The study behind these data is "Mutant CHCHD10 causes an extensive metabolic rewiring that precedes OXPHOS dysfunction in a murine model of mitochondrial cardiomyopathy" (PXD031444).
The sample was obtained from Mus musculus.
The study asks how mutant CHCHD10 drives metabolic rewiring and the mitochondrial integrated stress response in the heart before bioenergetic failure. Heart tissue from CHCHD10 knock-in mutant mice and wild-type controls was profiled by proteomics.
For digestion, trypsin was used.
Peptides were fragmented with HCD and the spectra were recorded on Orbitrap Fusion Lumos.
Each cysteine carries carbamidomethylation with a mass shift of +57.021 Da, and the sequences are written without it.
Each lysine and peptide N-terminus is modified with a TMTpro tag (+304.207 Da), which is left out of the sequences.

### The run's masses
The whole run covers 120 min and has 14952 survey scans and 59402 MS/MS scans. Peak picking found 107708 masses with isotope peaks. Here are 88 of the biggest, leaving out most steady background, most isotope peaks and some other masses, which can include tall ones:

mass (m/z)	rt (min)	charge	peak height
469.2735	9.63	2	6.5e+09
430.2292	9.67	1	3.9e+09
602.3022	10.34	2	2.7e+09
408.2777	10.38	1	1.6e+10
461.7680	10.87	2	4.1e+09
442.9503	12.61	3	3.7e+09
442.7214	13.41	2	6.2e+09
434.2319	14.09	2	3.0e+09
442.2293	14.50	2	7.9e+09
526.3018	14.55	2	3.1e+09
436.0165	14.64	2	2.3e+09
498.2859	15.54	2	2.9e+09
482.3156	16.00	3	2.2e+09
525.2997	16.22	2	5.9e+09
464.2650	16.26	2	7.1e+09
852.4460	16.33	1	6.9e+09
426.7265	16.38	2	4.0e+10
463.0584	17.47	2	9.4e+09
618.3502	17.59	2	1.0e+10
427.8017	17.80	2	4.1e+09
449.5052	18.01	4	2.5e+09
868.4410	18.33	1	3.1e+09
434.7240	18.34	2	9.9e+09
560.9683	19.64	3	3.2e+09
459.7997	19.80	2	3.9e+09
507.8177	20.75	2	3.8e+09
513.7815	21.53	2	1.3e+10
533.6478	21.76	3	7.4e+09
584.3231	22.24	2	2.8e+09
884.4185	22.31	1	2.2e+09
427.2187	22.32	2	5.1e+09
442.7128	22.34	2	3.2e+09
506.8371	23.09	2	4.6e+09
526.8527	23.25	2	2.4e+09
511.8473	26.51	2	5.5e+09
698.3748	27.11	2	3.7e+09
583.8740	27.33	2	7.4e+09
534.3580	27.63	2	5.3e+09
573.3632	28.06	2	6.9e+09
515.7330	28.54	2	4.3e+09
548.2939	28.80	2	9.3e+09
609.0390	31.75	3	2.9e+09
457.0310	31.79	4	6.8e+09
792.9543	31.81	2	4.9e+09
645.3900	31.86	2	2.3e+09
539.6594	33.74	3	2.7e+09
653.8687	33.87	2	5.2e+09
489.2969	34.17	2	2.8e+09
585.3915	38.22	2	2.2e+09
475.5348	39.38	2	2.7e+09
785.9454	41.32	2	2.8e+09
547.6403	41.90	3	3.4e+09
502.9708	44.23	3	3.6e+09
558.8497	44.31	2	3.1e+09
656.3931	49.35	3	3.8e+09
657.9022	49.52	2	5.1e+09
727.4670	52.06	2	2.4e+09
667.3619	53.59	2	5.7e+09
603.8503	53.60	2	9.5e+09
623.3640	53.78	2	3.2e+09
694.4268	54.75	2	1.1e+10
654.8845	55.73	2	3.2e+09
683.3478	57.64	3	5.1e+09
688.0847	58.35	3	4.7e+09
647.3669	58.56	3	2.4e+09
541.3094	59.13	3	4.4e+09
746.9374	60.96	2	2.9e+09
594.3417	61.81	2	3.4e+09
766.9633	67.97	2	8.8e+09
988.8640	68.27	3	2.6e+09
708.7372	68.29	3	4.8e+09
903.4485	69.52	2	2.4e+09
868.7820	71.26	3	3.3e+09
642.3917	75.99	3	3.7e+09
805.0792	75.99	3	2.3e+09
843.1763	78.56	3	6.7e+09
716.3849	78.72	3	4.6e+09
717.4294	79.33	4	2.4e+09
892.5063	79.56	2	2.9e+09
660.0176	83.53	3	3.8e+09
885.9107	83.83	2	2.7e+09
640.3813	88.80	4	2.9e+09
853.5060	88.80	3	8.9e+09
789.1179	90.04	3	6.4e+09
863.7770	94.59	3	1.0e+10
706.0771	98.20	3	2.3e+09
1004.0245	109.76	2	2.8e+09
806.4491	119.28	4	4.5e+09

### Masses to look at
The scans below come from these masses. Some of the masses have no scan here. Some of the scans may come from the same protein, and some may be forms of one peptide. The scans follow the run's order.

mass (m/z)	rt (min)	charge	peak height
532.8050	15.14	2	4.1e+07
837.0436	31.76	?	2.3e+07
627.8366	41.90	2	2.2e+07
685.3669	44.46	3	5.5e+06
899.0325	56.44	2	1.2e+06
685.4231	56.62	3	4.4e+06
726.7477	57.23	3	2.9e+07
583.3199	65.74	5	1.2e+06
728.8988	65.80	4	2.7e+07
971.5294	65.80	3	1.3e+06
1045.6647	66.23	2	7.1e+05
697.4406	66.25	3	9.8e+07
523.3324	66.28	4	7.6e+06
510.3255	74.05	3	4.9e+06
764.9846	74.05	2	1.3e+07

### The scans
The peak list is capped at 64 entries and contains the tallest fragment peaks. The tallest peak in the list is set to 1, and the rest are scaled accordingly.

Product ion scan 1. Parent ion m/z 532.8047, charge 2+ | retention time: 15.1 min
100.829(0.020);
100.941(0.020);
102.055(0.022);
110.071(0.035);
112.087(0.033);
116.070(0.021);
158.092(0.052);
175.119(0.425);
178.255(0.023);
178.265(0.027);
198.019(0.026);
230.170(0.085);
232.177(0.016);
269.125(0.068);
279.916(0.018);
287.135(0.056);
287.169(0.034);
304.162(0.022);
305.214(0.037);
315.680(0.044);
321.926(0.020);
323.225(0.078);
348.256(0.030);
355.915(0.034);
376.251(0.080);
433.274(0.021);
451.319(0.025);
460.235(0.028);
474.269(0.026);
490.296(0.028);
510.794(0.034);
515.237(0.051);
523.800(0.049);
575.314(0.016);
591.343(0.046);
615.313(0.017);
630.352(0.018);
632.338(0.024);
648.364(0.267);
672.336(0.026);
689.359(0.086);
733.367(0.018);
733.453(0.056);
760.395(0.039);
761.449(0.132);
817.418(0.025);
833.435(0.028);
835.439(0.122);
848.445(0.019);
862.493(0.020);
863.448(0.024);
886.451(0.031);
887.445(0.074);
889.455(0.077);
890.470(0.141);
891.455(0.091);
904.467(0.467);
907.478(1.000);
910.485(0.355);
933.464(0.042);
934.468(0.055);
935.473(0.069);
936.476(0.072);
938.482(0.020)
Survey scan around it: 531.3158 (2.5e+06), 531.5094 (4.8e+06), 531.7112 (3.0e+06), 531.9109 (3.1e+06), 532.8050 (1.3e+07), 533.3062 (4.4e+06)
Best hit: AGGTGLER - secure
Annotated peaks: 102.055 is imm E | 112.087 is imm R-NH3 | 158.092 is y1-NH3 | 175.119 is y1 | 287.135 is y2-NH3 | 304.162 is y2 | 305.214 is whole tag | 348.256 is a1 | 376.251 is b1 | 433.274 is b2 | 474.269 is y4 | 490.296 is b3 | 523.800 is p-H2O++ | 575.314 is y5 | 591.343 is b4 | 615.313 is y6-NH3 | 630.352 is b5-H2O | 632.338 is y6 | 648.364 is b5 | 672.336 is y7-NH3 | 689.359 is y7 | 733.453 is a6 | 761.449 is b6

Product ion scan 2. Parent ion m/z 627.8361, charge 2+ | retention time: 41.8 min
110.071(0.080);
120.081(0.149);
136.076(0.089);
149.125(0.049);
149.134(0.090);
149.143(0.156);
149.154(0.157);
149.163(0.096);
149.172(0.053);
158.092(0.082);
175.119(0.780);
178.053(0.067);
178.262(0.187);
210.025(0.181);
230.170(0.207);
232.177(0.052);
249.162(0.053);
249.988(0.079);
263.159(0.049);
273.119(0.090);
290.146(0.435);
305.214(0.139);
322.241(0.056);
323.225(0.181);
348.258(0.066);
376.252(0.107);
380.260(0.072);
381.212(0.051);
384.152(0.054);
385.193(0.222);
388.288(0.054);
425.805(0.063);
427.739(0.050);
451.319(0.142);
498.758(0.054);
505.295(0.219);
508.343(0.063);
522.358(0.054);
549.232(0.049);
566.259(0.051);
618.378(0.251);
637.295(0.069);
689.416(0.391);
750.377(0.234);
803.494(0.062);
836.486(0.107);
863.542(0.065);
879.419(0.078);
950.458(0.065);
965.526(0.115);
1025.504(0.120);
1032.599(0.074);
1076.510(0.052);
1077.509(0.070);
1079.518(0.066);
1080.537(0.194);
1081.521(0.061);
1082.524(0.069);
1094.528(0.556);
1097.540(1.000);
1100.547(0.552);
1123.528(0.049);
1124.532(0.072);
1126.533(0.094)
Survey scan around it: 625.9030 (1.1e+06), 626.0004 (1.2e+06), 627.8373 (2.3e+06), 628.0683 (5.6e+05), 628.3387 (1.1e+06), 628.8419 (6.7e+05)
Best hit: AEIAFEDR - secure
Annotated peaks: 120.081 is imm F | 158.092 is y1-NH3 | 175.119 is y1 | 273.119 is y2-NH3 | 290.146 is y2 | 305.214 is whole tag | 348.258 is a1 | 376.252 is b1 | 505.295 is b2 | 549.232 is y4-NH3 | 566.259 is y4 | 618.378 is b3 | 637.295 is y5 | 689.416 is b4 | 750.377 is y6 | 836.486 is b5 | 879.419 is y7 | 965.526 is b6

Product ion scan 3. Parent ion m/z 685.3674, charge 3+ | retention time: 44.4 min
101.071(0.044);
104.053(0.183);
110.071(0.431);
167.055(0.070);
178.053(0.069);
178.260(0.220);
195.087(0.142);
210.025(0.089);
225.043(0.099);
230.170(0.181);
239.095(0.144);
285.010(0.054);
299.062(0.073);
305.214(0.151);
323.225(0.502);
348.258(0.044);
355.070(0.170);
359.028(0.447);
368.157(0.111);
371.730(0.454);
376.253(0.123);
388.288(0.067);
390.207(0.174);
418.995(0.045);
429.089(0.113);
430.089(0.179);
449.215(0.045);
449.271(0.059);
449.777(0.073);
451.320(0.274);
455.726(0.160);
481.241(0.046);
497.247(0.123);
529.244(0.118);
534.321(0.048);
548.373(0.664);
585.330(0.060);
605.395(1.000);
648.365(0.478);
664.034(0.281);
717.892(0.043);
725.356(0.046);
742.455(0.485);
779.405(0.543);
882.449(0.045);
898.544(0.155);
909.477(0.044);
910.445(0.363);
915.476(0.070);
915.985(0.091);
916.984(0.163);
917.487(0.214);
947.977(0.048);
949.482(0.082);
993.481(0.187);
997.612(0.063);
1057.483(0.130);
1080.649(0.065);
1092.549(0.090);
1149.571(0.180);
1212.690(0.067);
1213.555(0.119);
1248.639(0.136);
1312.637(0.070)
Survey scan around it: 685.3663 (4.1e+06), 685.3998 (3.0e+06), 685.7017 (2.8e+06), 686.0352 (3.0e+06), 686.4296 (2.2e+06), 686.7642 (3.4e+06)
Best hit: AGTNMMM[Oxidation]VGVHGPK - secure
Annotated peaks: 104.053 is imm M | 110.071 is imm H | 195.087 is internal HG | 305.214 is whole tag | 348.258 is a1 | 371.730 is y4++ | 376.253 is b1 | 449.777 is y6++ | 451.320 is y1 | 534.321 is b3 | 548.373 is y2 | 605.395 is y3 | 648.365 is b4 | 664.034 is p-CH4SO+++ | 725.356 is b11++ | 742.455 is y4 | 779.405 is b5 | 882.449 is a6 | 898.544 is y6 | 910.445 is b6 | 993.481 is b7-CH4SO | 997.612 is y7 | 1057.483 is b7 | 1080.649 is y8-CH4SO | 1092.549 is b8-CH4SO | 1149.571 is b9-CH4SO | 1248.639 is b10-CH4SO | 1312.637 is b10

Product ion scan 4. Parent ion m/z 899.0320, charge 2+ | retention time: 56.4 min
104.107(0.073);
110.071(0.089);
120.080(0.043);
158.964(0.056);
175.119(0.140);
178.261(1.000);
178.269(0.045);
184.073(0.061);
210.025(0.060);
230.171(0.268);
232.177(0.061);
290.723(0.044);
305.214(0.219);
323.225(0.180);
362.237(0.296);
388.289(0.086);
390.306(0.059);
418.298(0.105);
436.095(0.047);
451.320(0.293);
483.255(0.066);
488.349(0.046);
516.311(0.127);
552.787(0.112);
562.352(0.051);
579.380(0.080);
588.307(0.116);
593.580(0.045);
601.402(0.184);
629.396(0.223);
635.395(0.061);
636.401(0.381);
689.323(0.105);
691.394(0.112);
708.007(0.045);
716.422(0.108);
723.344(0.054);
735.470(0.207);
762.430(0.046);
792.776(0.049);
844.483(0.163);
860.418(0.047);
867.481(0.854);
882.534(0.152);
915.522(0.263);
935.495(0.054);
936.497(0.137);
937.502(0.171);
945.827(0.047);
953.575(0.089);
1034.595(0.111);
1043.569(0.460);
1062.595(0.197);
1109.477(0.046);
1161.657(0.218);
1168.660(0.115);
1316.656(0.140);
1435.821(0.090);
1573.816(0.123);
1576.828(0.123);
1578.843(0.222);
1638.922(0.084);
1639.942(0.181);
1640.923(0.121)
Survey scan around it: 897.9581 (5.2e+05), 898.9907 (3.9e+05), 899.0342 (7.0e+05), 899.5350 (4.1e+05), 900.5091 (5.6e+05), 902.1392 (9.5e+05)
Best hit: GPGLSQAFVGQK - secure
Annotated peaks: 120.080 is imm F | 305.214 is whole tag | 362.237 is b1 | 451.320 is y1 | 483.255 is internal PGLSQ | 516.311 is b3 | 562.352 is y2-NH3 | 579.380 is y2 | 601.402 is a4 | 629.396 is b4 | 636.401 is y3 | 716.422 is b5 | 735.470 is y4 | 844.483 is b6 | 882.534 is y5 | 915.522 is b7 | 953.575 is y6 | 1034.595 is a8 | 1062.595 is b8 | 1161.657 is b9 | 1168.660 is y8 | 1435.821 is y11

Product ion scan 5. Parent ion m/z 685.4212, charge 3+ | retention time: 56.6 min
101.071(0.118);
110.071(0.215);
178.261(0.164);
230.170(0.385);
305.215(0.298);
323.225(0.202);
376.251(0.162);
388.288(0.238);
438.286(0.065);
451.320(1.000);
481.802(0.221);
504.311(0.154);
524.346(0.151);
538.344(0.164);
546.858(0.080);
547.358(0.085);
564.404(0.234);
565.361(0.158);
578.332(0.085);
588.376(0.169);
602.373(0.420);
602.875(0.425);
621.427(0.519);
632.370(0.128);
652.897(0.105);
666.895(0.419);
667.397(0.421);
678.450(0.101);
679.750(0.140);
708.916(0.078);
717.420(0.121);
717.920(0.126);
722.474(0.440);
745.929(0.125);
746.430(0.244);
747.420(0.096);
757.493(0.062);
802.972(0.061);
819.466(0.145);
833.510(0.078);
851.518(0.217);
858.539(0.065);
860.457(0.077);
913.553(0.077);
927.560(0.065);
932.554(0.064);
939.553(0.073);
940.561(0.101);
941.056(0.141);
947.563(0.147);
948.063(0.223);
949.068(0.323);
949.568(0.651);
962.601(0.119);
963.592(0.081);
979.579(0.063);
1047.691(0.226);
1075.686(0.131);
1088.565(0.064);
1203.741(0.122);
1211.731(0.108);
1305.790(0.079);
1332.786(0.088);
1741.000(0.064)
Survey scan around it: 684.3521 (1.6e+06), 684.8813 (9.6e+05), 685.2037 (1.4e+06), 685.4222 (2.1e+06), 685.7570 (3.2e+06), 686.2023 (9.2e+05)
Best hit: RLTVTSLQETGLK - secure
Annotated peaks: 101.071 is imm Q | 305.215 is whole tag | 438.286 is b5++ | 451.320 is y1 | 481.802 is b6++ | 538.344 is b7++ | 564.404 is y2 | 602.373 is b8++ | 602.875 is b8++ 13C | 621.427 is y3 | 666.895 is b9++ | 667.397 is b9++ 13C | 679.750 is p-NH3+++ | 717.420 is b10++ | 717.920 is b10++ 13C | 722.474 is y4 | 745.929 is b11++ | 757.493 is b4-NH3 | 833.510 is y5-H2O | 851.518 is y5 | 858.539 is b5-NH3 | 962.601 is b6 | 979.579 is y6 | 1047.691 is a7 | 1075.686 is b7 | 1203.741 is b8 | 1332.786 is b9

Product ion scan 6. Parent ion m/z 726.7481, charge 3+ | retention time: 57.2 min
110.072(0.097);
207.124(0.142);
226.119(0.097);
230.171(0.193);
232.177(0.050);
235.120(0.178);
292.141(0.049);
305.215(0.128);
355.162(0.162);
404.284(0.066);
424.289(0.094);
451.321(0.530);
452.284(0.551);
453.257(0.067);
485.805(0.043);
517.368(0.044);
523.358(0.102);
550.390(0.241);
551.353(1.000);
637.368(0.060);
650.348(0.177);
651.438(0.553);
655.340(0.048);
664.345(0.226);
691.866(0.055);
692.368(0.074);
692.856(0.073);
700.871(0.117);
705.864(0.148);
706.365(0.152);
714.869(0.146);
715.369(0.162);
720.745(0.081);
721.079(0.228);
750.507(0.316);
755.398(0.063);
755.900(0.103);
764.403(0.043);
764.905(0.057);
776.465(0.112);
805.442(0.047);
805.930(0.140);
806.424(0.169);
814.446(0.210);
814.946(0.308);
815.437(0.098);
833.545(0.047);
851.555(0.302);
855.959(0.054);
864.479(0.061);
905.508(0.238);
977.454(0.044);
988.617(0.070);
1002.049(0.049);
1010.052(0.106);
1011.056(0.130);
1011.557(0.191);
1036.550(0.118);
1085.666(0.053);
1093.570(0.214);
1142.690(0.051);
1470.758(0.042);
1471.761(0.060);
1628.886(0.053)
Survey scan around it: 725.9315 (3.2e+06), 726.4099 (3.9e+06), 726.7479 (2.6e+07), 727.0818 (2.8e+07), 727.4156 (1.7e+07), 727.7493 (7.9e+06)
Best hit: FVPQEMGPHTVTVK - secure
Annotated peaks: 110.072 is imm H | 207.124 is internal PH-CO | 226.119 is internal PQ | 235.120 is internal PH | 292.141 is internal GPH | 305.215 is whole tag | 355.162 is internal PQE | 424.289 is a1 | 451.321 is y1 | 452.284 is b1 | 485.805 is y6-H2O++ | 523.358 is a2 | 550.390 is y2 | 551.353 is b2 | 637.368 is y9++ | 651.438 is y3 | 655.340 is b9-H2O++ | 664.345 is b9++ | 705.864 is b10-H2O++ | 706.365 is b10-H2O++ 13C | 714.869 is b10++ | 715.369 is b10++ 13C | 720.745 is p-H2O+++ | 721.079 is p-NH3+++ | 750.507 is y4 | 755.398 is b11-H2O++ | 755.900 is b11-H2O++ 13C | 764.403 is b11++ | 764.905 is b11++ 13C | 776.465 is b4 | 805.442 is y12-H2O++ | 805.930 is b12-H2O++ | 806.424 is b12-H2O++ 13C | 814.446 is y12++ | 814.946 is y12++ 13C | 833.545 is y5-H2O | 851.555 is y5 | 905.508 is b5 | 988.617 is y6 | 1036.550 is b6 | 1085.666 is y7 | 1093.570 is b7 | 1142.690 is y8

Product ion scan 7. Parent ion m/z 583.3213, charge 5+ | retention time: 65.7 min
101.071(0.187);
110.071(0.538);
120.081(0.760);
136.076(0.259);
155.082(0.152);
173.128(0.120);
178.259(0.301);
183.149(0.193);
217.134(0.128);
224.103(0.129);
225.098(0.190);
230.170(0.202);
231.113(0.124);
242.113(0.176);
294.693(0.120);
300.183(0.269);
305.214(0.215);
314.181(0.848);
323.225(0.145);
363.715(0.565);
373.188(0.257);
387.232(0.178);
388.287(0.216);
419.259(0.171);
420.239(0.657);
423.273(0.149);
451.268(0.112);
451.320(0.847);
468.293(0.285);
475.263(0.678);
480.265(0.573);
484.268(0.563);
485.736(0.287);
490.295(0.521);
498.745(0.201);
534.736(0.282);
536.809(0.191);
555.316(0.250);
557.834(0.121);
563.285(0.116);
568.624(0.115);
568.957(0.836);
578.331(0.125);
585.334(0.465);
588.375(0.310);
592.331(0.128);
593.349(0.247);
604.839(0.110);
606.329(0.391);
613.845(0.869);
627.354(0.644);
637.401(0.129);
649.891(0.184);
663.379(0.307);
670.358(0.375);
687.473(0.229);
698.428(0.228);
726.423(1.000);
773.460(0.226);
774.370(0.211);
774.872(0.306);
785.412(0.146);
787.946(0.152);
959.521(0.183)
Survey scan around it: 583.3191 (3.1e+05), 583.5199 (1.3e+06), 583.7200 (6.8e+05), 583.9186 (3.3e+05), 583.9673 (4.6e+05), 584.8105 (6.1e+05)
Best hit: GQHVPGSPFQFTVGPLGEGGAHK - secure
Annotated peaks: 101.071 is imm Q | 110.071 is imm H | 120.081 is imm F | 155.082 is internal PG | 224.103 is internal PGS-H2O | 242.113 is internal PGS | 294.693 is y2++ | 305.214 is whole tag | 314.181 is b3++ | 363.715 is b4++ | 373.188 is internal PFQ | 387.232 is y5++ | 451.320 is y1 | 475.263 is b7-H2O++ | 480.265 is y7++ | 484.268 is b7++ | 490.295 is b2 | 536.809 is y8++ | 585.334 is y9++ | 588.375 is y2 | 604.839 is y10-H2O++ | 606.329 is b9++ | 613.845 is y10++ | 627.354 is b3 | 663.379 is y11++ | 670.358 is b10++ | 698.428 is y4-H2O | 726.423 is b4 | 773.460 is y5 | 785.412 is b12-H2O++ | 959.521 is y7

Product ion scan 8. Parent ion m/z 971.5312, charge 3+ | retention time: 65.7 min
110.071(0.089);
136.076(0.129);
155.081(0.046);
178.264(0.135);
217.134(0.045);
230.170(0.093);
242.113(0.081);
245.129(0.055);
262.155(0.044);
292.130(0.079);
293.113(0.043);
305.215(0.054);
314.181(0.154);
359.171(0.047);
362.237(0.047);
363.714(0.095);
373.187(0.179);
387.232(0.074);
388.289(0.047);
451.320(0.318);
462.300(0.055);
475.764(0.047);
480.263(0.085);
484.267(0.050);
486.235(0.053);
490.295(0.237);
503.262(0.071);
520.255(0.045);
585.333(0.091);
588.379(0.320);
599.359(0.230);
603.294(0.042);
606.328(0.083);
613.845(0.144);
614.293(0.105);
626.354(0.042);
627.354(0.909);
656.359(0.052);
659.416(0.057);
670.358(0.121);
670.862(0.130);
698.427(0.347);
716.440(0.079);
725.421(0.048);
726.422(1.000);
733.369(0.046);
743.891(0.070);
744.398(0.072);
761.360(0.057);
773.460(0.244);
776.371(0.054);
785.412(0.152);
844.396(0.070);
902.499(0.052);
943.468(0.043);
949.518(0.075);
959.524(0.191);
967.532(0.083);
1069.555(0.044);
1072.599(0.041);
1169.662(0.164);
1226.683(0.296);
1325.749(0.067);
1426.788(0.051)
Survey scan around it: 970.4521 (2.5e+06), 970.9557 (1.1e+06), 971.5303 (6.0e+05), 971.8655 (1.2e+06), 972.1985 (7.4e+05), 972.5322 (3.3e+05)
Same neutral mass as scan 7, in a different charge state and at about the same time. Shared peaks include scan 7's y1, y2, y5, y5++, y7, y7++, y9++ and y10++.
Best hit: GQHVPGSPFQFTVGPLGEGGAHK - secure
Annotated peaks: 110.071 is imm H | 155.081 is internal PG | 217.134 is internal PF-CO | 242.113 is internal PGS | 245.129 is internal PF | 305.215 is whole tag | 314.181 is b3++ | 362.237 is b1 | 363.714 is b4++ | 373.187 is internal PFQ | 387.232 is y5++ | 451.320 is y1 | 462.300 is a2 | 480.263 is y7++ | 484.267 is b7++ | 486.235 is internal PGSPF | 490.295 is b2 | 520.255 is internal PFQF | 585.333 is y9++ | 588.379 is y2 | 599.359 is a3 | 606.328 is b9++ | 613.845 is y10++ | 614.293 is internal PGSPFQ | 627.354 is b3 | 659.416 is y3 | 670.358 is b10++ | 670.862 is b10++ 13C | 698.427 is y4-H2O | 716.440 is y4 | 726.422 is b4 | 743.891 is b11++ | 744.398 is b11++ 13C | 773.460 is y5 | 785.412 is b12-H2O++ | 902.499 is y6 | 949.518 is b7-H2O | 959.524 is y7 | 967.532 is b7 | 1072.599 is y8 | 1169.662 is y9 | 1226.683 is y10 | 1325.749 is y11 | 1426.788 is y12

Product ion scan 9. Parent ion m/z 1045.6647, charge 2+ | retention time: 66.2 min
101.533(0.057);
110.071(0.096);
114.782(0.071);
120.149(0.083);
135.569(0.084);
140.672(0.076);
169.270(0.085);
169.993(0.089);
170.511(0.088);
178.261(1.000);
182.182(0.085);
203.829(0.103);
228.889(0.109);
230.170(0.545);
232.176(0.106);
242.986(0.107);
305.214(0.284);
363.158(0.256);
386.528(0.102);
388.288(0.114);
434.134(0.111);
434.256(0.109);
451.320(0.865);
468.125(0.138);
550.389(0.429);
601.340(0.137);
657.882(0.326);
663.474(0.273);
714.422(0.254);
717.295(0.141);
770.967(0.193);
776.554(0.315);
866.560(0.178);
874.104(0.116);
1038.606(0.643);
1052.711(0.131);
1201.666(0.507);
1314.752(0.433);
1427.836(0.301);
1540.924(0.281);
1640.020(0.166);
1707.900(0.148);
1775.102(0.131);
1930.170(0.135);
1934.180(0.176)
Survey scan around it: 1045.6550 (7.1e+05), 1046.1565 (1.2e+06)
Best hit: EKGDYILIVK - probable
Annotated peaks: 305.214 is whole tag | 434.256 is b1 | 451.320 is y1 | 550.389 is y2 | 601.340 is b5++ | 657.882 is b6++ | 663.474 is y3 | 714.422 is b7++ | 770.967 is b8++ | 776.554 is y4 | 866.560 is b2 | 1038.606 is b4 | 1052.711 is y6 | 1201.666 is b5 | 1314.752 is b6 | 1427.836 is b7 | 1540.924 is b8

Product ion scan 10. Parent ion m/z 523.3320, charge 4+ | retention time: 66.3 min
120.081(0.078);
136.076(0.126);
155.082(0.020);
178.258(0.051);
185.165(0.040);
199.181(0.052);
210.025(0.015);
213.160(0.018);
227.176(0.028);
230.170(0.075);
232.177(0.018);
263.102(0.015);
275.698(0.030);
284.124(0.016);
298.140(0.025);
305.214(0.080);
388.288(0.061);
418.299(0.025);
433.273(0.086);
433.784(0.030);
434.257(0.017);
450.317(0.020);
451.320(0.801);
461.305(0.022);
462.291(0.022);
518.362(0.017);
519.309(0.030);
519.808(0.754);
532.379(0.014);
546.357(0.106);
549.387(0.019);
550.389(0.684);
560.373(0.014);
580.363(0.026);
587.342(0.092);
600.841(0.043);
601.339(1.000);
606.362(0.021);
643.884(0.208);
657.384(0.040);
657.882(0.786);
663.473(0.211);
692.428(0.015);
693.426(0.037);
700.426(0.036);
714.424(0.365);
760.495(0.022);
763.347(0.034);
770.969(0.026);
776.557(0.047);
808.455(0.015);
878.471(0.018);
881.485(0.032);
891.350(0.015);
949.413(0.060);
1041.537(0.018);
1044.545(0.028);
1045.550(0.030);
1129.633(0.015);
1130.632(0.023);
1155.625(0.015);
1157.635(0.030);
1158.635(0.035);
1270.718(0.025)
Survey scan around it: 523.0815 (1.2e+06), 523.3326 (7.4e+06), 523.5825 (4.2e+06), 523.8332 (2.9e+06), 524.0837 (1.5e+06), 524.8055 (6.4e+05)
The same neutral mass as scan 9, at another charge and at about the same time. Shared peaks include that scan's b5++, b6++, b7++, b8++, y1, y2, y3 and y4.
Best hit: EKGDYILIVK - secure
Annotated peaks: 136.076 is imm Y | 185.165 is internal IV-CO | 199.181 is internal IL-CO | 213.160 is internal IV | 227.176 is internal IL | 275.698 is y2++ | 305.214 is whole tag | 433.784 is b2++ | 434.257 is b1 | 451.320 is y1 | 462.291 is b3++ | 519.808 is b4++ | 532.379 is y2-H2O | 550.389 is y2 | 601.339 is b5++ | 657.882 is b6++ | 663.473 is y3 | 714.424 is b7++ | 770.969 is b8++ | 776.557 is y4

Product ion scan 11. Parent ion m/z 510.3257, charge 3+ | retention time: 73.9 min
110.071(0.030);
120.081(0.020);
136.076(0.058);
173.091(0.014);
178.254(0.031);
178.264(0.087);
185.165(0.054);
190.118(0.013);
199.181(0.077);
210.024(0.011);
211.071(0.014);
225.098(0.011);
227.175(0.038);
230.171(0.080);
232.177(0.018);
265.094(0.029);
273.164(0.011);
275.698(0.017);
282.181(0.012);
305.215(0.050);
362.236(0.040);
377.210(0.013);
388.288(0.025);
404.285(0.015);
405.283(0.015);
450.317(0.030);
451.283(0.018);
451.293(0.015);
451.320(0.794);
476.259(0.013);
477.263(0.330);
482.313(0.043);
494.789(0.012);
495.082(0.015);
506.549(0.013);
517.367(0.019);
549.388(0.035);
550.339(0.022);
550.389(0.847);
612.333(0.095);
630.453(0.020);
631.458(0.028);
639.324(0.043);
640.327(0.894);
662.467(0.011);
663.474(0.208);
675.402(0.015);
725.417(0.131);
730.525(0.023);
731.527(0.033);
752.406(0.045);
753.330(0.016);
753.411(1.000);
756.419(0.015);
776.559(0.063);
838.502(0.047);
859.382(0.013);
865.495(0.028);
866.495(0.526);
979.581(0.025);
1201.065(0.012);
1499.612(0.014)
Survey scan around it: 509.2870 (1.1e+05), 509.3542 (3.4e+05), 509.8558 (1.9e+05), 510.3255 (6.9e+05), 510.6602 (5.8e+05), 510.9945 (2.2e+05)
Against scan 10, this peptide measures about 561.34 Da lighter. The peaks in common include scan 10's y1, y2, y2++, y3 and y4.
Best hit: GDYILIVK - secure
Annotated peaks: 136.076 is imm Y | 199.181 is internal IL-CO | 227.175 is internal IL | 275.698 is y2++ | 305.215 is whole tag | 362.236 is b1 | 451.320 is y1 | 477.263 is b2 | 550.389 is y2 | 612.333 is a3 | 640.327 is b3 | 663.474 is y3 | 725.417 is a4 | 753.411 is b4 | 776.559 is y4 | 838.502 is a5 | 866.495 is b5 | 979.581 is b6

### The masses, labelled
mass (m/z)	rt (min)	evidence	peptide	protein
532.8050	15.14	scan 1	AGGTGLER	Flnc
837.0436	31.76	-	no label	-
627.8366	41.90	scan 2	AEIAFEDR	Flnc
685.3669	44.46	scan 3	AGTNMMM[Oxidation]VGVHGPK	Flnc
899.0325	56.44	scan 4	GPGLSQAFVGQK	Flnc
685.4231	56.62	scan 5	RLTVTSLQETGLK	Flnc
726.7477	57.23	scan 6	FVPQEMGPHTVTVK	Flnc
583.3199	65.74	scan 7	GQHVPGSPFQFTVGPLGEGGAHK	Flnc (or a close relative)
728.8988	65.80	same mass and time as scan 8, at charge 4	GQHVPGSPFQFTVGPLGEGGAHK	Flnc (or a close relative)
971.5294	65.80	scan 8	GQHVPGSPFQFTVGPLGEGGAHK	Flnc (or a close relative)
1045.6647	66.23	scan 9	EKGDYILIVK	Flnc
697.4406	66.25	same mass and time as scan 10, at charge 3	EKGDYILIVK	Flnc
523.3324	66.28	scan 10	EKGDYILIVK	Flnc
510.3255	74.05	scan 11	GDYILIVK	Flnc
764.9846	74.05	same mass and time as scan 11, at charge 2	GDYILIVK	Flnc

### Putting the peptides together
- Scans 1, 2, 3, 4, 5, 6, 7, 8, 9, 10 and 11: 9 peptides of Filamin-C (Flnc, Q8VHX6). These scans cover residues 2279-2292, 2295-2317, 2320-2327, 2358-2365, 2411-2423, 2643-2654, 2664-2677 and 2701-2710 of its 2726 residues. 1 of the peptides could also come from a close relative.